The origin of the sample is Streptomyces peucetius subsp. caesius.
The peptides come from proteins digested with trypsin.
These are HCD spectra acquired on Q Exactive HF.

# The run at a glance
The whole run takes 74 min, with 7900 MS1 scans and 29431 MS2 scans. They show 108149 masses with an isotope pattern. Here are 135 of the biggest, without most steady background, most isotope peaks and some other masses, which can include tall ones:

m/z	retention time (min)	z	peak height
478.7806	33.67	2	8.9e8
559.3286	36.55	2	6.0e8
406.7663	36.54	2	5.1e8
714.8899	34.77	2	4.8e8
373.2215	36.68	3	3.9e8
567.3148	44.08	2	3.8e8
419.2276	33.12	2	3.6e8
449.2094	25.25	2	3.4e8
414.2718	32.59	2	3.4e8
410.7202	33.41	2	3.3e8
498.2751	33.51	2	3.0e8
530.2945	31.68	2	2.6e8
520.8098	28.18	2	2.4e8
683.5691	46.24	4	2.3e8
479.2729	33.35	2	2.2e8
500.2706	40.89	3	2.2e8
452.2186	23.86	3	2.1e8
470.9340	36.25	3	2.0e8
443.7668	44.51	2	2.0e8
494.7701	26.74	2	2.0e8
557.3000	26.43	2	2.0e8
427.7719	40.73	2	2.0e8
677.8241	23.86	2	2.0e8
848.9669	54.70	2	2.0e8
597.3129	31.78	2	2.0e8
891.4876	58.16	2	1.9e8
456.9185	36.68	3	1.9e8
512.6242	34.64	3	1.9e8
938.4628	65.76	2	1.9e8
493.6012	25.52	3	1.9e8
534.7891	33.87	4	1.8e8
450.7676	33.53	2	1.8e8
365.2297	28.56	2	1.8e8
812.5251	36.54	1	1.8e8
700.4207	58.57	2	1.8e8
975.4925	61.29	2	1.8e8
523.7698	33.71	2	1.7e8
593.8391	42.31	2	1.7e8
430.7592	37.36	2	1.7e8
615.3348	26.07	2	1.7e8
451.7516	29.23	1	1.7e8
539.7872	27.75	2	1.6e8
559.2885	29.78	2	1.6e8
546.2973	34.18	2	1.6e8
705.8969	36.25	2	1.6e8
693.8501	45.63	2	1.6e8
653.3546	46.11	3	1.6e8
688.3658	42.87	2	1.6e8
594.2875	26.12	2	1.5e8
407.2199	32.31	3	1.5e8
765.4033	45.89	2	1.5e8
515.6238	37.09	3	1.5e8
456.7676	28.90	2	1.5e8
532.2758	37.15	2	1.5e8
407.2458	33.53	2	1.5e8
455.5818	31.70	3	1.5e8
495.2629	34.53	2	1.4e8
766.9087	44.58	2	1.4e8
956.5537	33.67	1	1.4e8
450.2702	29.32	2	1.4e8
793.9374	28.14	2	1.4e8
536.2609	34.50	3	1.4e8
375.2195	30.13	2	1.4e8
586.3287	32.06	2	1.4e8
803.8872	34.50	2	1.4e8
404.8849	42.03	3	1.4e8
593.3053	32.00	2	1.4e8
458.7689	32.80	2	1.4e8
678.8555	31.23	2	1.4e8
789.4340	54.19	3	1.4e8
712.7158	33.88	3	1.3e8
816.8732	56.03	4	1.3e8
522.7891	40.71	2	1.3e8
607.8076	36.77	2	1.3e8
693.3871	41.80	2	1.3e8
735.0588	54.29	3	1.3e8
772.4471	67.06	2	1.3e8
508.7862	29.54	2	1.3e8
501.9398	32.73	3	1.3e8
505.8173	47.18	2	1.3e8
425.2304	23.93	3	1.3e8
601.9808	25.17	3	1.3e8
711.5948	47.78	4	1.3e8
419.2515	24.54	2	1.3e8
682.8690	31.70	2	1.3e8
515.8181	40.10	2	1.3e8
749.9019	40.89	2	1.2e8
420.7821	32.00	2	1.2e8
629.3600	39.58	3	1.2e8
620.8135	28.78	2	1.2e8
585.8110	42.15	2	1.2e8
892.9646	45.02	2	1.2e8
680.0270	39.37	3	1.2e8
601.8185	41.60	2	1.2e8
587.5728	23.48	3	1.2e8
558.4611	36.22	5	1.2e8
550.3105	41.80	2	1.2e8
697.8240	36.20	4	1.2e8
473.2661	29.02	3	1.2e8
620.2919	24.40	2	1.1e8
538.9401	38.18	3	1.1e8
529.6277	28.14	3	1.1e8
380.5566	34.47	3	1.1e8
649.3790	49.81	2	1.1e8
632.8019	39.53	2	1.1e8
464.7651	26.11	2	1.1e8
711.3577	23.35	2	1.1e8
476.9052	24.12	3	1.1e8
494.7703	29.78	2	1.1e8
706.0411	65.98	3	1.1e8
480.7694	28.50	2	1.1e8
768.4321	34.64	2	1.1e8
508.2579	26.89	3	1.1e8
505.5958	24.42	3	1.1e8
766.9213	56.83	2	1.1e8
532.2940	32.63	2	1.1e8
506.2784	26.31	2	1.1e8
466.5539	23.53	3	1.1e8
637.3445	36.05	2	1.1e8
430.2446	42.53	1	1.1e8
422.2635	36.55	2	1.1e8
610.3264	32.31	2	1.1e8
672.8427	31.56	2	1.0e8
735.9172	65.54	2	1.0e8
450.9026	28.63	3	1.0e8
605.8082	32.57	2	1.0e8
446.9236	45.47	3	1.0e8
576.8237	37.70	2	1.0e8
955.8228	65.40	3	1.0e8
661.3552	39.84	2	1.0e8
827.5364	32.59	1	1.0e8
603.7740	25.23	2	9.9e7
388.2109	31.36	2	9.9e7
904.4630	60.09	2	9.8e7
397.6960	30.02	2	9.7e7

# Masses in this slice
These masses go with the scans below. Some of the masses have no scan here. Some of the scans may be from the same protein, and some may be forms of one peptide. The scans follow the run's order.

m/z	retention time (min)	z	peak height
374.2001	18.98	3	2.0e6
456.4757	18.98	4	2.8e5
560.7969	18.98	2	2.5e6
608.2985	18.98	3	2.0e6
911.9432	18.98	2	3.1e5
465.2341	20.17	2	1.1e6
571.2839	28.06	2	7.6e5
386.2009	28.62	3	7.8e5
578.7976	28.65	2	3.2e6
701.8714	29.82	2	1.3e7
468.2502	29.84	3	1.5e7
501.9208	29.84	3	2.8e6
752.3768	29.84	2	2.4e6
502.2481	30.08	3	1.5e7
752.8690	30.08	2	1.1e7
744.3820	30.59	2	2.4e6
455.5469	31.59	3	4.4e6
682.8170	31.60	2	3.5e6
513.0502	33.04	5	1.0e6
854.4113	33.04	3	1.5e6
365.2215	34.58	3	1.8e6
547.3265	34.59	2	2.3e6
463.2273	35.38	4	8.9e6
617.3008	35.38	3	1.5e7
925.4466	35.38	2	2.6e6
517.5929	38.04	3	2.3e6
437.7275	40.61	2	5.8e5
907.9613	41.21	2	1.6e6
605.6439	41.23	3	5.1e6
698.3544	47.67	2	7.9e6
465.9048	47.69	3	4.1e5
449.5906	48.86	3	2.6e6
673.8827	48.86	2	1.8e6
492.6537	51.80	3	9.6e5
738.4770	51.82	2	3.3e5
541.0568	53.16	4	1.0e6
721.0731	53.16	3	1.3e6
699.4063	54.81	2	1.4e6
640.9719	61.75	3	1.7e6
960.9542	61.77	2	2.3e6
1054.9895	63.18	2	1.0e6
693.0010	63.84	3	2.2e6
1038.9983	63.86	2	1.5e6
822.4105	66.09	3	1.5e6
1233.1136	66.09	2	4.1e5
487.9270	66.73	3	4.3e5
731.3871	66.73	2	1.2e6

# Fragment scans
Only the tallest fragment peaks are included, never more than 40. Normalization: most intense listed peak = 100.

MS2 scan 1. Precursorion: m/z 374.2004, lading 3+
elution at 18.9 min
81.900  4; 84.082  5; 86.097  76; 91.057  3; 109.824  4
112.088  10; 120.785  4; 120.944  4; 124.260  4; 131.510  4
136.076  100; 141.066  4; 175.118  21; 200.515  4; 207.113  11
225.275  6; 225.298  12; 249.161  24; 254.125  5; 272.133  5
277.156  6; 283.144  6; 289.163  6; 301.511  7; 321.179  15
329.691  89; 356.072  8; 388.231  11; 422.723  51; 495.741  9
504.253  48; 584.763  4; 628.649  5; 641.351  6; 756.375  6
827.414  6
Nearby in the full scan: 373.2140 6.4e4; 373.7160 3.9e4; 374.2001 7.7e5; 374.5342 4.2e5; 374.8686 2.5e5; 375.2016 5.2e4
Peptide matches:
1. LYADNRVNR | secure, 99%
From: Acyl-CoA dehydrogenase family protein (OGH68_12605, A0ABY6I8C4)
Peaks accounted for:
- 86.097: imm(L/I)
- 112.088: imm(R-NH3)
- 136.076: imm(Y)
- 175.118: y1
- 249.161: a2
- 272.133: y2-NH3
- 277.156: b2
- 289.163: y2
- 321.179: y5-NH3++
- 329.691: y5++
- 388.231: y3
- 422.723: y7++
- 495.741: y8-NH3++
- 504.253: y8++
- 641.351: y5-NH3
- 756.375: y6-NH3
- 827.414: y7-NH3

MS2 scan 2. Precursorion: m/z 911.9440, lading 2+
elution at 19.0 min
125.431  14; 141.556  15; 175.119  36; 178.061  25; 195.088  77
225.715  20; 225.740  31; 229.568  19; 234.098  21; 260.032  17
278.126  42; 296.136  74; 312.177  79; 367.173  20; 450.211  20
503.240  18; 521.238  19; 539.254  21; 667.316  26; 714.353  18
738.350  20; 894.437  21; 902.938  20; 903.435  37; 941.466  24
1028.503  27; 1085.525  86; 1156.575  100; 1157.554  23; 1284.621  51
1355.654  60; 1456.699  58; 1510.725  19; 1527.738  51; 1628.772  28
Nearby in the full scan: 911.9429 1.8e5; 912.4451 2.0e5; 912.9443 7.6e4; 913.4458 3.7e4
Peptide matches:
1. GHTATAQAGSGGLTATEHR | secure, 99%
From: Insulinase family protein (OGH68_27895, A0ABY6ID21)
Peaks accounted for:
- 175.119: y1
- 195.088: b2
- 278.126: b3-H2O
- 296.136: b3
- 312.177: y2
- 367.173: b4
- 450.211: b5-H2O
- 521.238: b6-H2O
- 539.254: b6
- 667.316: b7
- 714.353: y6
- 738.350: b8
- 902.938: parent-H2O++
- 903.435: parent-NH3++
- 941.466: y9
- 1028.503: y10
- 1085.525: y11
- 1156.575: y12
- 1284.621: y13
- 1355.654: y14
- 1456.699: y15
- 1510.725: y16-NH3
- 1527.738: y16
- 1628.772: y17

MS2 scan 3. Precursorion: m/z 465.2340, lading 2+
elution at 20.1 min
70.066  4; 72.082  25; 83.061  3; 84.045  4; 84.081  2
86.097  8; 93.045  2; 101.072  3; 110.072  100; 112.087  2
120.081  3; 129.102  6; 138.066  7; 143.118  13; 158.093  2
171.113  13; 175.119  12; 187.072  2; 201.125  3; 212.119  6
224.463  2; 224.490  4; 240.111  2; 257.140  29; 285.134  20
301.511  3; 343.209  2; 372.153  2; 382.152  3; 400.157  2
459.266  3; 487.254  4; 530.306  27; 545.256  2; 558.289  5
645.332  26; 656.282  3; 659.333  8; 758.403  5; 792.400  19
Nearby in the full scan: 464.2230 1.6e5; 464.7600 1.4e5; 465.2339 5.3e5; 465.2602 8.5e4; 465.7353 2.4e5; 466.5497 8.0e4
Peptide matches:
1. HFDAGQVR | secure, 99%
From: Roadblock/LC7 domain-containing protein (OGH68_05695, A0ABY6I1Z8)
Peaks accounted for:
- 72.082: imm(V)
- 84.045: imm(Q-NH3)
- 101.072: imm(Q)
- 110.072: imm(H)
- 112.087: imm(R-NH3)
- 120.081: imm(F)
- 158.093: y1-NH3
- 175.119: y1
- 187.072: DA internal
- 257.140: a2
- 285.134: b2
- 372.153: DAGQ internal
- 382.152: b3-H2O
- 400.157: b3
- 459.266: y4
- 530.306: y5
- 645.332: y6
- 656.282: b6
- 792.400: y7
Probably mixed in: VAVTAGGPEK, 2+, precursor 464.76. Ions: b2 171.113, y5 487.254, y6 558.289, y7 659.333, y8 758.403

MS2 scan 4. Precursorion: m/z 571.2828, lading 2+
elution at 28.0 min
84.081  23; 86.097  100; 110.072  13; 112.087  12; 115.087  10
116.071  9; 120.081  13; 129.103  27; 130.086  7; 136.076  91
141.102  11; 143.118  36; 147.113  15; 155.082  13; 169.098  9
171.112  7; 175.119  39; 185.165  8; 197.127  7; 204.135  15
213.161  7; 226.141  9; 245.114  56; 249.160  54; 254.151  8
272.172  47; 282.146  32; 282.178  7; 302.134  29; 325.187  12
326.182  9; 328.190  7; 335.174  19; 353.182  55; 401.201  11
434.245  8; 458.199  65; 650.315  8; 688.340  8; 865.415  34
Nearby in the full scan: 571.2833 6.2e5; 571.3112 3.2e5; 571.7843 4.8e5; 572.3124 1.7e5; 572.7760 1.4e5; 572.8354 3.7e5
Peptide matches:
1. IYGGTSEVM[+57.0215]K | favoured, 75%
From: Acyl-CoA dehydrogenase family protein (OGH68_12605, A0ABY6I8C4), if the peptide is right
Peaks accounted for:
- 84.081: imm(K-NH3)
- 86.097: imm(L/I)
- 129.103: y1-H2O
- 130.086: y1-NH3
- 136.076: imm(Y)
- 147.113: y1
- 249.160: a2
- 335.174: y2
- 434.245: y3
- 650.315: y5
- 865.415: y8

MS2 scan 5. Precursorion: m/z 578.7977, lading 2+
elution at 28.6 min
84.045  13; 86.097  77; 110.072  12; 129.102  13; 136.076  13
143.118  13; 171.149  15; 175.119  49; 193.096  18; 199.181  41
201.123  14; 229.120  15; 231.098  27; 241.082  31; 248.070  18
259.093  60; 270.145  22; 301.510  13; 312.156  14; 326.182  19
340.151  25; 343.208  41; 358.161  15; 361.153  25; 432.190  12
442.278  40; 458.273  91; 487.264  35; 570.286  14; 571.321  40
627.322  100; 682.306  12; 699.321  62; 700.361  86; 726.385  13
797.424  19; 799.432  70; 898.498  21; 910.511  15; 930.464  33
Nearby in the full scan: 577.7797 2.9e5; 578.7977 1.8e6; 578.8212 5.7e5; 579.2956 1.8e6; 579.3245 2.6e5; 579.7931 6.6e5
Peptide matches:
1. EEVVEEVPAR | secure, 99%
From: Insulinase family protein (OGH68_27895, A0ABY6ID21)
Peaks accounted for:
- 84.045: imm(E-H2O)
- 175.119: y1
- 201.123: EV-CO internal
- 229.120: EV internal
- 231.098: a2
- 241.082: b2-H2O
- 259.093: b2
- 326.182: y3-NH3
- 340.151: b3-H2O
- 343.208: y3
- 358.161: b3
- 442.278: y4
- 570.286: parent-NH3++
- 571.321: y5
- 700.361: y6
- 799.432: y7
- 898.498: y8
Probably mixed in: SC[+57.0215]LAVPGSNPR, 2+, precursor 579.29. Ions: b2 248.070, b3 361.153, b4 432.190, y6 627.322, y8 797.424, y9 910.511

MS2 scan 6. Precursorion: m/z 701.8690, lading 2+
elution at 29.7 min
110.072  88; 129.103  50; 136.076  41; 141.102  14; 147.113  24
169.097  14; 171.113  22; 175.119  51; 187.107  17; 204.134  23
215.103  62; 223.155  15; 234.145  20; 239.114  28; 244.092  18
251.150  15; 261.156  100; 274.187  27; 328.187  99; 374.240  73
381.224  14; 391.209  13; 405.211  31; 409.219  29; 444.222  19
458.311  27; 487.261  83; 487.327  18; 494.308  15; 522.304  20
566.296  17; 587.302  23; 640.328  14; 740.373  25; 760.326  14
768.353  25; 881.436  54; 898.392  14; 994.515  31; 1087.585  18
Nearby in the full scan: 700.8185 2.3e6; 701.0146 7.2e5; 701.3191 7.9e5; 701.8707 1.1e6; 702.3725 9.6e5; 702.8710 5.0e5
Peptide matches:
1. VATHILAYEGNSK | secure, 99%
Peaks accounted for:
- 110.072: imm(H)
- 129.103: y1-H2O
- 136.076: imm(Y)
- 147.113: y1
- 171.113: b2
- 234.145: y2
- 381.224: a4
- 391.209: b4-H2O
- 405.211: y4
- 409.219: b4
- 494.308: a5
- 522.304: b5
- 566.296: y10++
- 768.353: y7
- 881.436: y8
- 994.515: y9

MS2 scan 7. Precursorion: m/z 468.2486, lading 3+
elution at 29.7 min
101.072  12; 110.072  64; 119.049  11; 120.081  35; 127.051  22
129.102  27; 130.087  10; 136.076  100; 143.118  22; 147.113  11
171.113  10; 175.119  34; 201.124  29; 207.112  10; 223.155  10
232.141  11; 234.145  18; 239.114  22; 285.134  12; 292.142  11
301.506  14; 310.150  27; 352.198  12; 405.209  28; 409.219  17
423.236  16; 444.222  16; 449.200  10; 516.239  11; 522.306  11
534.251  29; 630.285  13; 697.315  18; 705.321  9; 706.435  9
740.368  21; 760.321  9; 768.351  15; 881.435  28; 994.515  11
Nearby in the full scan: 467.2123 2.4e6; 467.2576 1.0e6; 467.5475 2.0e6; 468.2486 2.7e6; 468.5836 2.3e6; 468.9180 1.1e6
Same neutral mass as scan 6, in a different charge state and at about the same time. The peaks in common include that scan's b4, b5, y1, y2, y4, y7, y8 and y9.
Peptide matches:
1. VATHILAYEGNSK | secure, 99%
Peaks accounted for:
- 110.072: imm(H)
- 129.102: y1-H2O
- 130.087: y1-NH3
- 136.076: imm(Y)
- 143.118: a2
- 147.113: y1
- 171.113: b2
- 234.145: y2
- 239.114: TH internal
- 292.142: ATH-H2O internal
- 310.150: ATH internal
- 352.198: THI internal
- 405.209: y4
- 409.219: b4
- 423.236: ATHI internal
- 516.239: y5-H2O
- 522.306: b5
- 534.251: y5
- 697.315: y6
- 768.351: y7
- 881.435: y8
- 994.515: y9

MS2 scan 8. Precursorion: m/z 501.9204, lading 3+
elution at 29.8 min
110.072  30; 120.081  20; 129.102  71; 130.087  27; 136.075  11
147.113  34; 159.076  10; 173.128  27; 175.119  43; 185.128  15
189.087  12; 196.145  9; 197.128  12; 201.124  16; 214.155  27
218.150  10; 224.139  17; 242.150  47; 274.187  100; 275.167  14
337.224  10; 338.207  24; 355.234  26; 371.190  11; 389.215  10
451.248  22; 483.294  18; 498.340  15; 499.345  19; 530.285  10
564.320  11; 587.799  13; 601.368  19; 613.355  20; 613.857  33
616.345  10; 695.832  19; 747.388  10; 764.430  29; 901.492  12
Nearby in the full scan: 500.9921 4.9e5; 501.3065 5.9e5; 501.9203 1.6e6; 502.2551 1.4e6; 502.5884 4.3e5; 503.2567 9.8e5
Peptide matches:
1. LSEDGTHYVLNGAK | secure, 99%
From: Acyl-CoA dehydrogenase family protein (OGH68_12605, A0ABY6I8C4)
Peaks accounted for:
- 110.072: imm(H)
- 129.102: y1-H2O
- 130.087: y1-NH3
- 136.075: imm(Y)
- 147.113: y1
- 173.128: a2
- 201.124: b2
- 218.150: y2
- 275.167: y3
- 389.215: y4
- 451.248: y8++
- 530.285: y10++
- 587.799: y11++
- 601.368: y6
- 695.832: y13++
- 764.430: y7
- 901.492: y8

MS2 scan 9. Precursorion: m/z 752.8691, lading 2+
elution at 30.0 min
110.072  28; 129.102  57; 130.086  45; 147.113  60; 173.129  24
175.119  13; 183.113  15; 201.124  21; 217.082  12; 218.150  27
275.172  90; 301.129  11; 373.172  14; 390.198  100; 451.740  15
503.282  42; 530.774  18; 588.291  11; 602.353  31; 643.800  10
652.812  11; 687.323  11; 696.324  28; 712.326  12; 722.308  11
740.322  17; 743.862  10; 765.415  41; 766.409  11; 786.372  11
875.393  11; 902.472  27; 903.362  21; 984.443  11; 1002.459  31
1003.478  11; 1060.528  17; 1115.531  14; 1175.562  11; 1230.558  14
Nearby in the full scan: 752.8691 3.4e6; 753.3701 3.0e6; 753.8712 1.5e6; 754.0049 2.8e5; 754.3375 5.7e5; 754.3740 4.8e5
Relative to scan 8, the neutral mass is about 0.98 Da heavier. Shared peaks include scan 8's b2, y1, y2 and y3. Shifted by that mass, divided by the ion's charge: that scan's y4 to 390.198, y6 to 602.353, y7 to 765.415, y8 to 902.472, y8++ to 451.740.
Peptide matches:
1. LSEDGTHYVLN[+0.9840]GAK | secure, 99%
From: Acyl-CoA dehydrogenase family protein (OGH68_12605, A0ABY6I8C4)
Peaks accounted for:
- 110.072: imm(H)
- 129.102: y1-H2O
- 130.086: y1-NH3
- 147.113: y1
- 173.129: a2
- 183.113: b2-H2O
- 201.124: b2
- 217.082: SE internal
- 218.150: y2
- 275.172: y3
- 301.129: HY internal
- 373.172: y4-NH3
- 390.198: y4
- 451.740: y8++
- 503.282: y5
- 530.774: y10++
- 588.291: y11++
- 602.353: y6
- 643.800: y12-H2O++
- 652.812: y12++
- 687.323: y13-H2O++
- 696.324: y13++
- 712.326: a7
- 722.308: b7-H2O
- 740.322: b7
- 743.862: parent-H2O++
- 765.415: y7
- 902.472: y8
- 984.443: b9-H2O
- 1002.459: b9
- 1060.528: y10
- 1115.531: b10
- 1175.562: y11
- 1230.558: b11

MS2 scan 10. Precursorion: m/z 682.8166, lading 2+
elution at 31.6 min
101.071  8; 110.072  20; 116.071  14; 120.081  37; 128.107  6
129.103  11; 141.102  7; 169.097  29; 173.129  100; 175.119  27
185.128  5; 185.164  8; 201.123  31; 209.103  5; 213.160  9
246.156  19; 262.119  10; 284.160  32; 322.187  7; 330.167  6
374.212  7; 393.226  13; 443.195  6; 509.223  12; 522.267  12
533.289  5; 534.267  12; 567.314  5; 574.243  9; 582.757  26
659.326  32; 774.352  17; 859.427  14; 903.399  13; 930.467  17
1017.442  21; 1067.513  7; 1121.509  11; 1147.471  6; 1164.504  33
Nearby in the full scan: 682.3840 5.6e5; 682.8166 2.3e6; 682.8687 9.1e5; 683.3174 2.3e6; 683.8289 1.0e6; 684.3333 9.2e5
Peptide matches:
1. TVFNEDHEAFR | secure, 99%
From: Acyl-CoA dehydrogenase family protein (OGH68_12605, A0ABY6I8C4)
Peaks accounted for:
- 110.072: imm(H)
- 120.081: imm(F)
- 173.129: a2
- 175.119: y1
- 201.123: b2
- 262.119: FN internal
- 322.187: y2
- 330.167: y5++
- 393.226: y3
- 443.195: y7-H2O++
- 509.223: y8++
- 522.267: y4
- 582.757: y9++
- 659.326: y5
- 774.352: y6
- 903.399: y7
- 1017.442: y8
- 1147.471: y9-NH3
- 1164.504: y9

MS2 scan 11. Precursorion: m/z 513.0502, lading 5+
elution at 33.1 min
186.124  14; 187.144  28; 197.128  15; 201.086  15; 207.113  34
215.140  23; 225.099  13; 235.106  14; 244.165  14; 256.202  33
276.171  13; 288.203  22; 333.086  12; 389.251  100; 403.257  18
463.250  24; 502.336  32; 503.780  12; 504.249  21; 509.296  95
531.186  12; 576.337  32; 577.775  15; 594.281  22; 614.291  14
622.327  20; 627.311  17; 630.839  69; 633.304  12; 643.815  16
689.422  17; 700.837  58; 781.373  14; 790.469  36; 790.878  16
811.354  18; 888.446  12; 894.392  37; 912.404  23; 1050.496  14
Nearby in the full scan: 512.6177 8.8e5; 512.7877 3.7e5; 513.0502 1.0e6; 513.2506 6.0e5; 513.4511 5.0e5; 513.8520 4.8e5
Peptide matches:
1. GLRDGDAEVHHVNPTC[+57.0215]GDEITLR | probable, 90%
From: SUF system NifU family Fe-S cluster assembly protein (OGH68_08300, A0ABY6I3S3)
Peaks accounted for:
- 186.124: y3-H2O++
- 288.203: y2
- 333.086: C[+57.0215]GD internal
- 389.251: y3
- 502.336: y4
- 531.186: PTC[+57.0215]GD internal
- 594.281: b11++
- 614.291: b6
- 643.815: b12++
- 700.837: b13++
- 790.878: b15-H2O++
- 1050.496: b10

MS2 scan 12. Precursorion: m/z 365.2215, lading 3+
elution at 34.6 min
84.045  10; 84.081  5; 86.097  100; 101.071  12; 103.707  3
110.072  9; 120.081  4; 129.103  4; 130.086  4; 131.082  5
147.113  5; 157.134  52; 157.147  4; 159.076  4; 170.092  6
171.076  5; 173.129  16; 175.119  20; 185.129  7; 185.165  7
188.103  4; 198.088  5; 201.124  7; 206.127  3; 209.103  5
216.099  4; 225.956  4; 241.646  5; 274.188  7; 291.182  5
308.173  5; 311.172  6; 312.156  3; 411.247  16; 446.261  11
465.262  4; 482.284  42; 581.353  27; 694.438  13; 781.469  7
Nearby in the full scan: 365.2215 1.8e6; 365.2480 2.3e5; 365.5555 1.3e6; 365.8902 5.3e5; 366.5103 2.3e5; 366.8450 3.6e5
Peptide matches:
1. ALQSLVAHVR | secure, 99%
From: DUF5063 domain-containing protein (OGH68_19845, A0ABY6I9V6)
Peaks accounted for:
- 84.045: imm(Q-NH3)
- 86.097: imm(L/I)
- 101.071: imm(Q)
- 110.072: imm(H)
- 157.134: a2
- 173.129: SL-CO internal
- 175.119: y1
- 185.129: b2
- 188.103: QS-CO internal
- 198.088: QS-H2O internal
- 201.124: SL internal
- 206.127: y3++
- 209.103: AH internal
- 216.099: QS internal
- 241.646: y4++
- 274.188: y2
- 291.182: y5++
- 308.173: VAH internal
- 411.247: y3
- 446.261: y8-H2O++
- 465.262: y4-NH3
- 482.284: y4
- 581.353: y5
- 694.438: y6
- 781.469: y7

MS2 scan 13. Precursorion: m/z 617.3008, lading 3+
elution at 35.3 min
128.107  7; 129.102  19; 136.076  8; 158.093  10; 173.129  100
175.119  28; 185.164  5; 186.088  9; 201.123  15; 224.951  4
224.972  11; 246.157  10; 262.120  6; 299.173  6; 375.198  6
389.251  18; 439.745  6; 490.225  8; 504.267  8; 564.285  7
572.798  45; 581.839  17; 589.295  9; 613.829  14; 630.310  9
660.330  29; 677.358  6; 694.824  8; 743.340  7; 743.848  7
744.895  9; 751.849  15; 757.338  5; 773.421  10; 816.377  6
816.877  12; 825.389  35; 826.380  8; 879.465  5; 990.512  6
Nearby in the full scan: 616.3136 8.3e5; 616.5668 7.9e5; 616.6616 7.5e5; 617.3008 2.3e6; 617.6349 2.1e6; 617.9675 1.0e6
Compared with scan 10, the neutral mass is about 485.26 Da heavier. The peaks in common include scan 10's b2 and y1. Moved by the same mass, divided by the ion's charge: that scan's y5++ to 572.798 (y9++ here), y8++ to 751.849 (y12++ here), y9++ to 825.389 (y13++ here).
Peptide matches:
1. TVFNEDHEAFRDTIR | secure, 99%
From: Acyl-CoA dehydrogenase family protein (OGH68_12605, A0ABY6I8C4)
Peaks accounted for:
- 158.093: y1-NH3
- 173.129: a2
- 175.119: y1
- 201.123: b2
- 262.120: FN internal
- 389.251: y3
- 439.745: y7++
- 504.267: y8++
- 564.285: y9-NH3++
- 572.798: y9++
- 630.310: y10++
- 694.824: y11++
- 743.340: y12-NH3++
- 751.849: y12++
- 816.377: y13-H2O++
- 816.877: y13-NH3++
- 825.389: y13++

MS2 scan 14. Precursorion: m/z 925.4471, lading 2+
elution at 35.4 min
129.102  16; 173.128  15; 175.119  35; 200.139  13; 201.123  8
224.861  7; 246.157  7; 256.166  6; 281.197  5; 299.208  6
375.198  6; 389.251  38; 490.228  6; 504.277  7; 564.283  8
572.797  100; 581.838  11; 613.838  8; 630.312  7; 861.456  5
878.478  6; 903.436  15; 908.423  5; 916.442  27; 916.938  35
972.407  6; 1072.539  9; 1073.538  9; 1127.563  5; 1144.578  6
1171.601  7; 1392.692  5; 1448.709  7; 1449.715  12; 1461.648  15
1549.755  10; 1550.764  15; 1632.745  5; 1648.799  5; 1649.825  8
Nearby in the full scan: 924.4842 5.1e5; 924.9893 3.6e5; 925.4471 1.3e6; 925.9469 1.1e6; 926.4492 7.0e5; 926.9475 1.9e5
Same neutral mass as scan 13, in a different charge state and at about the same time. Shared peaks include scan 13's b2, y1, y3, y9++ and y10++.
Peptide matches:
1. TVFNEDHEAFRDTIR | secure, 99%
From: Acyl-CoA dehydrogenase family protein (OGH68_12605, A0ABY6I8C4)
Peaks accounted for:
- 173.128: a2
- 175.119: y1
- 201.123: b2
- 389.251: y3
- 490.228: VFNE internal
- 504.277: y4
- 564.283: y9-NH3++
- 572.797: y9++
- 630.312: y10++
- 861.456: y7-NH3
- 878.478: y7
- 916.442: parent-H2O++
- 916.938: parent-NH3++
- 972.407: b8
- 1127.563: y9-NH3
- 1144.578: y9
- 1461.648: b12
- 1632.745: y13-NH3

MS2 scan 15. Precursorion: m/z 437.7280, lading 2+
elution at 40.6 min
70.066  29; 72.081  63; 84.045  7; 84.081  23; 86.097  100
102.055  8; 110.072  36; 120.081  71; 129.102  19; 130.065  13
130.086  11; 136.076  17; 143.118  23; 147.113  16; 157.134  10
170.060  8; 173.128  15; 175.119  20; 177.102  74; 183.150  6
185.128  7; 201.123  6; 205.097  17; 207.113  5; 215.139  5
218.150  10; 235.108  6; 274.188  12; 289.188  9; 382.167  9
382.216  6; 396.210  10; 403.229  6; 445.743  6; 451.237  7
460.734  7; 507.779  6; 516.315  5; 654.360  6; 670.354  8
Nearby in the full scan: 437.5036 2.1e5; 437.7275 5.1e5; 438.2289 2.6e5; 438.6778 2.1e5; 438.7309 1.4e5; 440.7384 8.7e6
Peptide matches:
1. GFAYFAAK | secure, 99%
From: MurR/RpiR family transcriptional regulator (OGH68_14145, A0ABY6I693)
Peaks accounted for:
- 84.081: imm(K-NH3)
- 120.081: imm(F)
- 129.102: y1-H2O
- 130.086: y1-NH3
- 136.076: imm(Y)
- 147.113: y1
- 177.102: a2
- 201.123: y2-NH3
- 205.097: b2
- 218.150: y2
- 289.188: y3
- 670.354: y6

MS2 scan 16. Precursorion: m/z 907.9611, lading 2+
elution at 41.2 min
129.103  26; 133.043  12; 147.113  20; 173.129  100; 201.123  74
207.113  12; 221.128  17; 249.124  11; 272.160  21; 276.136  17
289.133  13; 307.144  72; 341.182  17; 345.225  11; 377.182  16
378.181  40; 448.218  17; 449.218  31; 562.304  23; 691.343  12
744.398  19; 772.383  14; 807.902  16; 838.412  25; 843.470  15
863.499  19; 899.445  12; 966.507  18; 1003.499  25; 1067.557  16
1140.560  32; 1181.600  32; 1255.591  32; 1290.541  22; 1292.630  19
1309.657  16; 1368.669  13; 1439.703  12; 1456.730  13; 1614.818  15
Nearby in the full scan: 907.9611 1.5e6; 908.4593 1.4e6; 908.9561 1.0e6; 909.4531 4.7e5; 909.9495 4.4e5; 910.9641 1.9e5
Peptide matches:
1. TVASFQNTKFELAAC[+57.0215]K | secure, 99%
From: Acyl-CoA dehydrogenase family protein (OGH68_12605, A0ABY6I8C4)
Peaks accounted for:
- 129.103: y1-H2O
- 133.043: imm(C(cam))
- 147.113: y1
- 173.129: a2
- 201.123: b2
- 272.160: b3
- 276.136: FQ internal
- 289.133: y2-H2O
- 307.144: y2
- 341.182: b4-H2O
- 378.181: y3
- 449.218: y4
- 562.304: y5
- 691.343: y6
- 772.383: y13++
- 807.902: y14++
- 838.412: y7
- 899.445: parent-NH3++
- 966.507: y8
- 1067.557: y9
- 1181.600: y10
- 1292.630: y11-NH3
- 1309.657: y11
- 1439.703: y12-NH3
- 1456.730: y12
Probably mixed in: TFQAIDHC[+57.0215]VGNVELGR, 2+, precursor 908.45. Ions: b2 249.124, y3 345.225, b3 377.182, b4 448.218, y7 744.398, y8 843.470, y9 1003.499, y10 1140.560, y11 1255.591, y12 1368.669

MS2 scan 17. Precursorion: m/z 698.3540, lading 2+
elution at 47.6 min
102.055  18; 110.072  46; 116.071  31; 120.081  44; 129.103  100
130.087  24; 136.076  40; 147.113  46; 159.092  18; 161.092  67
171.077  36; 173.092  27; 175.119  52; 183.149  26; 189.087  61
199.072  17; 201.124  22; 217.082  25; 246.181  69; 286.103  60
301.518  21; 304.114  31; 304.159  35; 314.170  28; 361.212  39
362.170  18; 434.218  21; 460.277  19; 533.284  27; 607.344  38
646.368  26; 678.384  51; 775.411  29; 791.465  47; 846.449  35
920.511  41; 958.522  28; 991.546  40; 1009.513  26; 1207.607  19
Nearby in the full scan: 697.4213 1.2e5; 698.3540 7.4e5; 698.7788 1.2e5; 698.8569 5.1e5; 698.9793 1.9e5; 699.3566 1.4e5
Peptide matches:
1. TSDTAELAFVDVK | secure, 99%
From: Acyl-CoA dehydrogenase family protein (OGH68_12605, A0ABY6I8C4)
Peaks accounted for:
- 102.055: imm(E)
- 120.081: imm(F)
- 129.103: y1-H2O
- 130.087: y1-NH3
- 147.113: y1
- 161.092: a2
- 171.077: b2-H2O
- 173.092: TA internal
- 189.087: b2
- 199.072: DT-H2O internal
- 217.082: DT internal
- 246.181: y2
- 286.103: b3-H2O
- 304.114: b3
- 314.170: AEL internal
- 361.212: y3
- 362.170: FVD internal
- 460.277: y4
- 607.344: y5
- 678.384: y6
- 791.465: y7
- 920.511: y8
- 991.546: y9

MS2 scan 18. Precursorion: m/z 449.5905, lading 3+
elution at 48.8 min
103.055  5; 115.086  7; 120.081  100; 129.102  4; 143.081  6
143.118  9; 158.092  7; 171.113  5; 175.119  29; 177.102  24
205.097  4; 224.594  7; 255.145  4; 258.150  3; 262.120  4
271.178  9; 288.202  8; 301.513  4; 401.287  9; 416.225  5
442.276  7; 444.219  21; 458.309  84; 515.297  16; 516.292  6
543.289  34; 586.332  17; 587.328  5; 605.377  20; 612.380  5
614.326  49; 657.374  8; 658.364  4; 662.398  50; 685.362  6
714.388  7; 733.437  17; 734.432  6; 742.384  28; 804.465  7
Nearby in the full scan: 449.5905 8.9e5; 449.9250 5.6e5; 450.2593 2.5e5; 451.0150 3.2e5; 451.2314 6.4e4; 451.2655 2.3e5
Peptide matches:
1. DRTAVAAGFGLLR | secure, 99%
From: Insulinase family protein (OGH68_27895, A0ABY6ID21)
Peaks accounted for:
- 115.086: AA-CO internal
- 120.081: imm(F)
- 143.081: AA internal
- 143.118: AV-CO internal
- 158.092: y1-NH3
- 171.113: AV internal
- 175.119: y1
- 177.102: GF-CO internal
- 205.097: GF internal
- 262.120: GFG internal
- 271.178: y2-NH3
- 288.202: y2
- 401.287: y3
- 416.225: a4
- 444.219: b4
- 458.309: y4
- 515.297: a5
- 543.289: b5
- 586.332: a6
- 605.377: y5
- 614.326: b6
- 662.398: y6
- 685.362: b7
- 714.388: a8
- 733.437: y7
- 742.384: b8
- 804.465: y8

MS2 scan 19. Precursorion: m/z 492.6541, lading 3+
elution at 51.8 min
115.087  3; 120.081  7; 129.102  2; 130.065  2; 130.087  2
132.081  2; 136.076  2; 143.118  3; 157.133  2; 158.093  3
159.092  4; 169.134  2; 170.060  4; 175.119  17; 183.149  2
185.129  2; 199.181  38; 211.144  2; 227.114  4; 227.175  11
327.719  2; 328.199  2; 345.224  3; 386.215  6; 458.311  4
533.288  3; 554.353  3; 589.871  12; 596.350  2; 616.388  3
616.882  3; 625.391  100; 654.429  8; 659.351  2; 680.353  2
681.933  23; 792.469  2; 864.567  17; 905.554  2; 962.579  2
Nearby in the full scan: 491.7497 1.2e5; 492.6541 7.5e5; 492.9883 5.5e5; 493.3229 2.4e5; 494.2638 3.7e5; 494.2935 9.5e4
Peptide matches:
1. LLAASRPLPVLGLR | secure, 99%
From: MurR/RpiR family transcriptional regulator (OGH68_14145, A0ABY6I693)
Peaks accounted for:
- 157.133: LA-CO internal
- 158.093: y1-NH3
- 175.119: y1
- 183.149: PL-CO internal
- 185.129: LA internal
- 199.181: a2
- 211.144: PL internal
- 227.175: b2
- 327.719: y6++
- 328.199: y3-NH3
- 345.224: y3
- 386.215: AASR internal
- 458.311: y4
- 554.353: y10++
- 589.871: y11++
- 616.388: y12-H2O++
- 616.882: y12-NH3++
- 625.391: y12++
- 654.429: y6
- 681.933: y13++
- 864.567: y8

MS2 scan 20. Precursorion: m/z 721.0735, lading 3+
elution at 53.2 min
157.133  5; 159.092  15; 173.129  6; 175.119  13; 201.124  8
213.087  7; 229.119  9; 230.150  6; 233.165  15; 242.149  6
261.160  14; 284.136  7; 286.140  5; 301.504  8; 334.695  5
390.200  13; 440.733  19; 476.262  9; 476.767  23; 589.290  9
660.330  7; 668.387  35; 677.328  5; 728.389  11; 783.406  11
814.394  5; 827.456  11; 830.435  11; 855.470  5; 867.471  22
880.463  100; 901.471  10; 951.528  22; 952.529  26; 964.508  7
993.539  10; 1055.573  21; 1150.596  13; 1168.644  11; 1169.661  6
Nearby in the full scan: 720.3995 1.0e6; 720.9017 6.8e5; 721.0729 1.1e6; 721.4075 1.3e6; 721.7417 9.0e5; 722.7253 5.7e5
Peptide matches:
1. TKLAGEGAVLDLLPDTGHVVR | probable, 90%
Peaks accounted for:
- 175.119: y1
- 201.124: LD-CO internal
- 213.087: PD internal
- 229.119: LD internal
- 230.150: b2
- 242.149: LAG internal
- 334.695: y6++
- 440.733: y8++
- 668.387: y6
- 728.389: b8
- 783.406: y7
- 827.456: b9
- 880.463: y8
- 901.471: y18-NH3++
- 993.539: y9
- 1055.573: b11
- 1168.644: b12

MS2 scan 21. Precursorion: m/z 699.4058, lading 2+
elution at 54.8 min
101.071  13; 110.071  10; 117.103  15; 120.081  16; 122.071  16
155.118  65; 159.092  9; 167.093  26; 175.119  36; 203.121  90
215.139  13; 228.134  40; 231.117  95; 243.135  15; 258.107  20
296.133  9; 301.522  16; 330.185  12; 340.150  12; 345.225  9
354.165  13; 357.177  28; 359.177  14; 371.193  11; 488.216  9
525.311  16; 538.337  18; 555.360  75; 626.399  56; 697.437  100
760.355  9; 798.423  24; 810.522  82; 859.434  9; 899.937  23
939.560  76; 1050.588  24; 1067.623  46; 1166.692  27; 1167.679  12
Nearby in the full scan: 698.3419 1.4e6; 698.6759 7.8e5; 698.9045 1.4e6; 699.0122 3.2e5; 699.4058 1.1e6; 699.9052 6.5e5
Peptide matches:
1. VMVQEIAAPLGLR at M+1 | secure, 99%
From: DUF5063 domain-containing protein (OGH68_19845, A0ABY6I9V6)
Peaks accounted for:
- 101.071: imm(Q)
- 175.119: y1
- 203.121: a2
- 215.139: EI-CO internal
- 228.134: VQ internal
- 231.117: b2
- 243.135: EI internal
- 258.107: QE internal
- 330.185: b3
- 345.225: y3
- 357.177: VQE internal
- 359.177: MVQ internal
- 371.193: QEI internal
- 488.216: MVQE internal
- 525.311: y10-H2O++
- 538.337: y5-NH3
- 555.360: y5
- 626.399: y6
- 697.437: y7
- 810.522: y8
- 939.560: y9
- 1050.588: y10-NH3
- 1067.623: y10
- 1166.692: y11

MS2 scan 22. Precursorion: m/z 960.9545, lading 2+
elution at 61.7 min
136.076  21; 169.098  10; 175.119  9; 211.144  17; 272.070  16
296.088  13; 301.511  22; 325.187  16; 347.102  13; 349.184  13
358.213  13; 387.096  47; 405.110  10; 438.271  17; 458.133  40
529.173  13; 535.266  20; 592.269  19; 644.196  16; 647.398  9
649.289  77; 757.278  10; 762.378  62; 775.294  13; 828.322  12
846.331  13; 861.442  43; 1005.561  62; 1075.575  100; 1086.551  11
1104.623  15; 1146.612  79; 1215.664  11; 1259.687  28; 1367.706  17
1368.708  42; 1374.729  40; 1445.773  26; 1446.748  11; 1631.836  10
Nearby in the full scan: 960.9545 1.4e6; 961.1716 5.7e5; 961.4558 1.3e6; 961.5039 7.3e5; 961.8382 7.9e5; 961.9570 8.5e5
Peptide matches:
1. EC[+57.0215]DAADLALTVLGGGESSR | secure, 99%
From: Insulinase family protein (OGH68_27895, A0ABY6ID21)
Peaks accounted for:
- 175.119: y1
- 272.070: b2-H2O
- 347.102: C[+57.0215]DA internal
- 349.184: y3
- 387.096: b3-H2O
- 405.110: b3
- 458.133: b4-H2O
- 529.173: b5-H2O
- 592.269: y6
- 644.196: b6-H2O
- 649.289: y7
- 757.278: b7-H2O
- 762.378: y8
- 775.294: b7
- 828.322: b8-H2O
- 846.331: b8
- 861.442: y9
- 1075.575: y11
- 1146.612: y12
- 1259.687: y13
- 1374.729: y14
- 1445.773: y15
- 1631.836: y17

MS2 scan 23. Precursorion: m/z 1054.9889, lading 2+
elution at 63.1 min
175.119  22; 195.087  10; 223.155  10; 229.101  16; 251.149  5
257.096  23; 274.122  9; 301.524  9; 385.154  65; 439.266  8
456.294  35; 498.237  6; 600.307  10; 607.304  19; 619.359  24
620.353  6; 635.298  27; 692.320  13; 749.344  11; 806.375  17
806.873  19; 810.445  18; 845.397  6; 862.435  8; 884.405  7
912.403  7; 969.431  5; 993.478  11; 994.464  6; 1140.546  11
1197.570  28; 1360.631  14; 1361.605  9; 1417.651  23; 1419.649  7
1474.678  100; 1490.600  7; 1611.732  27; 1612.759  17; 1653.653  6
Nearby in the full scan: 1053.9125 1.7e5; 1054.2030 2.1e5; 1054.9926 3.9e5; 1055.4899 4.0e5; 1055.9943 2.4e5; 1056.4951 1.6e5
Peptide matches:
1. C[+39.9949]LQLHGGYGFMNEYPIAR | favoured, 75%
From: Acyl-CoA dehydrogenase family protein (OGH68_12605, A0ABY6I8C4), if the peptide is right
Peaks accounted for:
- 175.119: y1
- 195.087: HG internal
- 223.155: LH-CO internal
- 229.101: a2
- 251.149: LH internal
- 257.096: b2
- 385.154: b3
- 439.266: y4-NH3
- 456.294: y4
- 498.237: b4
- 607.304: a5
- 619.359: y5
- 635.298: b5
- 692.320: b6
- 749.344: b7
- 806.375: y14++
- 806.873: y14++ iso1
- 862.435: y7
- 884.405: a8
- 912.403: b8
- 969.431: b9
- 993.478: y8
- 1140.546: y9
- 1197.570: y10
- 1360.631: y11
- 1417.651: y12
- 1474.678: y13
- 1490.600: b13
- 1611.732: y14
- 1653.653: b14

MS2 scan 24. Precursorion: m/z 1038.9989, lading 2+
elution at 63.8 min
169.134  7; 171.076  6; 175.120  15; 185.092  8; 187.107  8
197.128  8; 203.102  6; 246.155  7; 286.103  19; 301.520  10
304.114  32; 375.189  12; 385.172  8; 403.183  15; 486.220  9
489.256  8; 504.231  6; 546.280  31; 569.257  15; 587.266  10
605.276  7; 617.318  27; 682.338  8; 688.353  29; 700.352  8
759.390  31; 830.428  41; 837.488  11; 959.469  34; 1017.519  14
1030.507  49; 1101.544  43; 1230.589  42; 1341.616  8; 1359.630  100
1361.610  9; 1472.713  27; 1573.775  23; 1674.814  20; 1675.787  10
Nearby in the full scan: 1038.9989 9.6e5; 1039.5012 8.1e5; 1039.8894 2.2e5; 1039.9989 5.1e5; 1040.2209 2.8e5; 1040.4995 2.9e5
Peptide matches:
1. TSDVTTIEEAAEAAAAGGWAR | secure, 99%
Peaks accounted for:
- 171.076: b2-H2O
- 175.120: y1
- 185.092: TT-H2O internal
- 203.102: TT internal
- 246.155: y2
- 286.103: b3-H2O
- 304.114: b3
- 375.189: a4
- 385.172: b4-H2O
- 403.183: b4
- 486.220: b5-H2O
- 489.256: y4
- 504.231: b5
- 546.280: y5
- 587.266: b6-H2O
- 605.276: b6
- 617.318: y6
- 688.353: y7
- 700.352: b7-H2O
- 759.390: y8
- 830.428: y9
- 959.469: y10
- 1030.507: y11
- 1101.544: y12
- 1230.589: y13
- 1341.616: y14-H2O
- 1359.630: y14
- 1472.713: y15
- 1573.775: y16
- 1674.814: y17

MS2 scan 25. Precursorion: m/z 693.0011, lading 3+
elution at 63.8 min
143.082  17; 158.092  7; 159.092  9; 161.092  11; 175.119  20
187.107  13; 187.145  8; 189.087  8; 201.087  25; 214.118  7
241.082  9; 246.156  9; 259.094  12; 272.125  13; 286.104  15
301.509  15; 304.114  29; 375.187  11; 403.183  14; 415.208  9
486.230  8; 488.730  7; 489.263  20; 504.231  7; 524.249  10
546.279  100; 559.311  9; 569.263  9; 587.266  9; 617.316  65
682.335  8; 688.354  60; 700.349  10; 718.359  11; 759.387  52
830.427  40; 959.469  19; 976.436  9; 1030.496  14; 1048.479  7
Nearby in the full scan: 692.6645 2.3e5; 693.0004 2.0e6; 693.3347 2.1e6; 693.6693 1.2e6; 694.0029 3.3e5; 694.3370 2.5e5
Same neutral mass as scan 24, in a different charge state and at about the same time. Recurring here: scan 24's y1, y2, y5, y6, y7, y8, y9 and y10.
Peptide matches:
1. TSDVTTIEEAAEAAAAGGWAR | secure, 99%
Peaks accounted for:
- 143.082: AA internal
- 158.092: y1-NH3
- 159.092: imm(W)
- 161.092: a2
- 175.119: y1
- 189.087: b2
- 201.087: EA internal
- 214.118: AAA internal
- 241.082: EE-H2O internal
- 246.156: y2
- 259.094: EE internal
- 272.125: EAA internal
- 286.104: b3-H2O
- 304.114: b3
- 375.187: a4
- 403.183: b4
- 415.208: y3-NH3
- 504.231: b5
- 546.279: y5
- 587.266: b6-H2O
- 617.316: y6
- 688.354: y7
- 700.349: b7-H2O
- 718.359: b7
- 759.387: y8
- 830.427: y9
- 959.469: y10

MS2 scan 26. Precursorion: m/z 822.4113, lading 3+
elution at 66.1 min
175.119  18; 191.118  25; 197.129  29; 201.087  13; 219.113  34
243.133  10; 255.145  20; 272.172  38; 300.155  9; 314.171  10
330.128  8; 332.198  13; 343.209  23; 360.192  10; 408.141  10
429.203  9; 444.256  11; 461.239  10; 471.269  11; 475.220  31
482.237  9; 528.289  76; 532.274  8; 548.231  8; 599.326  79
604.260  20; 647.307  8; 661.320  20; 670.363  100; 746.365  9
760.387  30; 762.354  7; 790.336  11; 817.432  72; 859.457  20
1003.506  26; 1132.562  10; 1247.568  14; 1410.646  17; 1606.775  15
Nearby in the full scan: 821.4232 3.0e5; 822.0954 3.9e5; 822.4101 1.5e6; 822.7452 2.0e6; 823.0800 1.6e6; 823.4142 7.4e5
Peptide matches:
1. AFIEAEVVPVYDEWFAAGQAPR | secure, 99%
From: Acyl-CoA dehydrogenase family protein (OGH68_12605, A0ABY6I8C4)
Peaks accounted for:
- 175.119: y1
- 191.118: a2
- 197.129: VP internal
- 201.087: EA internal
- 219.113: b2
- 243.133: IE internal
- 255.145: y2-NH3
- 272.172: y2
- 300.155: AEV internal
- 314.171: IEA internal
- 330.128: EAE internal
- 332.198: b3
- 343.209: y3
- 360.192: PVY internal
- 408.141: YDE internal
- 461.239: b4
- 471.269: y4
- 475.220: PVYD internal
- 528.289: y5
- 532.274: b5
- 599.326: y6
- 604.260: PVYDE internal
- 661.320: b6
- 670.363: y7
- 760.387: b7
- 790.336: PVYDEW internal
- 817.432: y8
- 859.457: b8
- 1003.506: y9
- 1132.562: y10
- 1410.646: y12
- 1606.775: y14

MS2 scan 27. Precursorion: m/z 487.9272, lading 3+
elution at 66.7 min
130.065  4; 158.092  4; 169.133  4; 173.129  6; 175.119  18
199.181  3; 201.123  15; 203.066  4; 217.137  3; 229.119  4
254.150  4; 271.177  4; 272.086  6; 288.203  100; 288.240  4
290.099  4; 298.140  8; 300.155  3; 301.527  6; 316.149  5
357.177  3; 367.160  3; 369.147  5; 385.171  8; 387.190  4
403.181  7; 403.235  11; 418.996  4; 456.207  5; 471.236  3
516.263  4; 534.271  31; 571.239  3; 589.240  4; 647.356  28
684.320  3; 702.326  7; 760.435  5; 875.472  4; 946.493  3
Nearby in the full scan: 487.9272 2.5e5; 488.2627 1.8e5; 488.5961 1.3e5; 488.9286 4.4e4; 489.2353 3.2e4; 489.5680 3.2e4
Peptide matches:
1. ISDSLADIIMDLR | secure, 99%
From: DUF5063 domain-containing protein (OGH68_19845, A0ABY6I9V6)
Peaks accounted for:
- 158.092: y1-NH3
- 173.129: a2
- 175.119: y1
- 201.123: b2
- 203.066: SD internal
- 229.119: DI internal
- 271.177: y2-NH3
- 272.086: SDS-H2O internal
- 288.203: y2
- 290.099: SDS internal
- 298.140: b3-H2O
- 300.155: LAD internal
- 316.149: b3
- 385.171: b4-H2O
- 387.190: DSLA internal
- 403.181: b4
- 403.235: y3
- 516.263: b5
- 534.271: y4
- 647.356: y5
- 684.320: b7-H2O
- 702.326: b7
- 760.435: y6
- 875.472: y7
- 946.493: y8

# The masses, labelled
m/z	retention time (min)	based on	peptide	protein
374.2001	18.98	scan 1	LYADNRVNR	Acyl-CoA dehydrogenase family protein (A0ABY6I8C4)
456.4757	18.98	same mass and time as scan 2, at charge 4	GHTATAQAGSGGLTATEHR	Insulinase family protein (A0ABY6ID21)
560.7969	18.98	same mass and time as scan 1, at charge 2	LYADNRVNR	Acyl-CoA dehydrogenase family protein (A0ABY6I8C4)
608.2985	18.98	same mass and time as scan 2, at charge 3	GHTATAQAGSGGLTATEHR	Insulinase family protein (A0ABY6ID21)
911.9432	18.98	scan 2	GHTATAQAGSGGLTATEHR	Insulinase family protein (A0ABY6ID21)
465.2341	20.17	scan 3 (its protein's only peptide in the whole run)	HFDAGQVR	Roadblock/LC7 domain-containing protein (A0ABY6I1Z8) (rests on one peptide)
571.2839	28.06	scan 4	IYGGTSEVM[+57.0215]K (uncertain)	Acyl-CoA dehydrogenase family protein (A0ABY6I8C4), if the peptide is right
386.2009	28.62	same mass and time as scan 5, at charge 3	EEVVEEVPAR	Insulinase family protein (A0ABY6ID21)
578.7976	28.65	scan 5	EEVVEEVPAR	Insulinase family protein (A0ABY6ID21)
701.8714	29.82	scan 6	VATHILAYEGNSK	-
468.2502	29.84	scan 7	VATHILAYEGNSK	-
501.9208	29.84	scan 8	LSEDGTHYVLNGAK	Acyl-CoA dehydrogenase family protein (A0ABY6I8C4)
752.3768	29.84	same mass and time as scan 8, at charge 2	LSEDGTHYVLNGAK	Acyl-CoA dehydrogenase family protein (A0ABY6I8C4)
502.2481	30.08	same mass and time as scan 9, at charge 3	LSEDGTHYVLN[+0.9840]GAK	Acyl-CoA dehydrogenase family protein (A0ABY6I8C4)
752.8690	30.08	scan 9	LSEDGTHYVLN[+0.9840]GAK	Acyl-CoA dehydrogenase family protein (A0ABY6I8C4)
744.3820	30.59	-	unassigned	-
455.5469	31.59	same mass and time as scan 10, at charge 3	TVFNEDHEAFR	Acyl-CoA dehydrogenase family protein (A0ABY6I8C4)
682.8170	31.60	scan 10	TVFNEDHEAFR	Acyl-CoA dehydrogenase family protein (A0ABY6I8C4)
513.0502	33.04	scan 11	GLRDGDAEVHHVNPTC[+57.0215]GDEITLR	SUF system NifU family Fe-S cluster assembly protein (A0ABY6I3S3)
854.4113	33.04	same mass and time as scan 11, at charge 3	GLRDGDAEVHHVNPTC[+57.0215]GDEITLR	SUF system NifU family Fe-S cluster assembly protein (A0ABY6I3S3)
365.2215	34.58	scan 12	ALQSLVAHVR	DUF5063 domain-containing protein (A0ABY6I9V6)
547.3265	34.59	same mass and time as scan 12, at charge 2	ALQSLVAHVR	DUF5063 domain-containing protein (A0ABY6I9V6)
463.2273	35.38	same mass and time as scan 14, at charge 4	TVFNEDHEAFRDTIR	Acyl-CoA dehydrogenase family protein (A0ABY6I8C4)
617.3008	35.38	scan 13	TVFNEDHEAFRDTIR	Acyl-CoA dehydrogenase family protein (A0ABY6I8C4)
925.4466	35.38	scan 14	TVFNEDHEAFRDTIR	Acyl-CoA dehydrogenase family protein (A0ABY6I8C4)
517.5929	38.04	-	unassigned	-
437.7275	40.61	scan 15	GFAYFAAK	MurR/RpiR family transcriptional regulator (A0ABY6I693)
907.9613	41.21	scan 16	TVASFQNTKFELAAC[+57.0215]K	Acyl-CoA dehydrogenase family protein (A0ABY6I8C4)
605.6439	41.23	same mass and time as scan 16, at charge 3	TVASFQNTKFELAAC[+57.0215]K	Acyl-CoA dehydrogenase family protein (A0ABY6I8C4)
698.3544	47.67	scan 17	TSDTAELAFVDVK	Acyl-CoA dehydrogenase family protein (A0ABY6I8C4)
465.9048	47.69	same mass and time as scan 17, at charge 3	TSDTAELAFVDVK	Acyl-CoA dehydrogenase family protein (A0ABY6I8C4)
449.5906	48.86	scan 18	DRTAVAAGFGLLR	Insulinase family protein (A0ABY6ID21)
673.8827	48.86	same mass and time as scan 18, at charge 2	DRTAVAAGFGLLR	Insulinase family protein (A0ABY6ID21)
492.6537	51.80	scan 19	LLAASRPLPVLGLR	MurR/RpiR family transcriptional regulator (A0ABY6I693)
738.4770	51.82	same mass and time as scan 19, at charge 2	LLAASRPLPVLGLR	MurR/RpiR family transcriptional regulator (A0ABY6I693)
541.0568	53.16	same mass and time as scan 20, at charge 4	TKLAGEGAVLDLLPDTGHVVR	-
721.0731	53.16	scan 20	TKLAGEGAVLDLLPDTGHVVR	-
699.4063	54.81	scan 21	VMVQEIAAPLGLR at M+1	DUF5063 domain-containing protein (A0ABY6I9V6)
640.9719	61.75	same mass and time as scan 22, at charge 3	EC[+57.0215]DAADLALTVLGGGESSR	Insulinase family protein (A0ABY6ID21)
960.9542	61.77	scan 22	EC[+57.0215]DAADLALTVLGGGESSR	Insulinase family protein (A0ABY6ID21)
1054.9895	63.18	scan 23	C[+39.9949]LQLHGGYGFMNEYPIAR (uncertain)	Acyl-CoA dehydrogenase family protein (A0ABY6I8C4), if the peptide is right
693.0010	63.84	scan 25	TSDVTTIEEAAEAAAAGGWAR	-
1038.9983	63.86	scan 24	TSDVTTIEEAAEAAAAGGWAR	-
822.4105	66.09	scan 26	AFIEAEVVPVYDEWFAAGQAPR	Acyl-CoA dehydrogenase family protein (A0ABY6I8C4)
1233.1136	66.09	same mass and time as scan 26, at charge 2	AFIEAEVVPVYDEWFAAGQAPR	Acyl-CoA dehydrogenase family protein (A0ABY6I8C4)
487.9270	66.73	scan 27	ISDSLADIIMDLR	DUF5063 domain-containing protein (A0ABY6I9V6)
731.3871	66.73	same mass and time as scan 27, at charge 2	ISDSLADIIMDLR	DUF5063 domain-containing protein (A0ABY6I9V6)

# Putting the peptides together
- Scans 1, 8, 9, 10, 13, 14, 16, 17 and 26: 7 peptides of Acyl-CoA dehydrogenase family protein (OGH68_12605, A0ABY6I8C4). These scans cover residues 4-40, 144-157, 212-224, 280-295 and 358-366 of its 385 residues. Scans 4 and 23 may belong here too.
- Scans 2, 5, 18 and 22: 4 peptides of Insulinase family protein (OGH68_27895, A0ABY6ID21). These scans cover residues 2-20, 250-259, 274-292 and 301-313 of its 449 residues.
- Scans 12, 21 and 27: 3 peptides of DUF5063 domain-containing protein (OGH68_19845, A0ABY6I9V6). These scans cover residues 118-130, 166-175 and 204-216 of its 219 residues.
- Scans 15 and 19: 2 peptides of MurR/RpiR family transcriptional regulator (OGH68_14145, A0ABY6I693). These scans cover residues 126-139 and 147-154 of its 282 residues.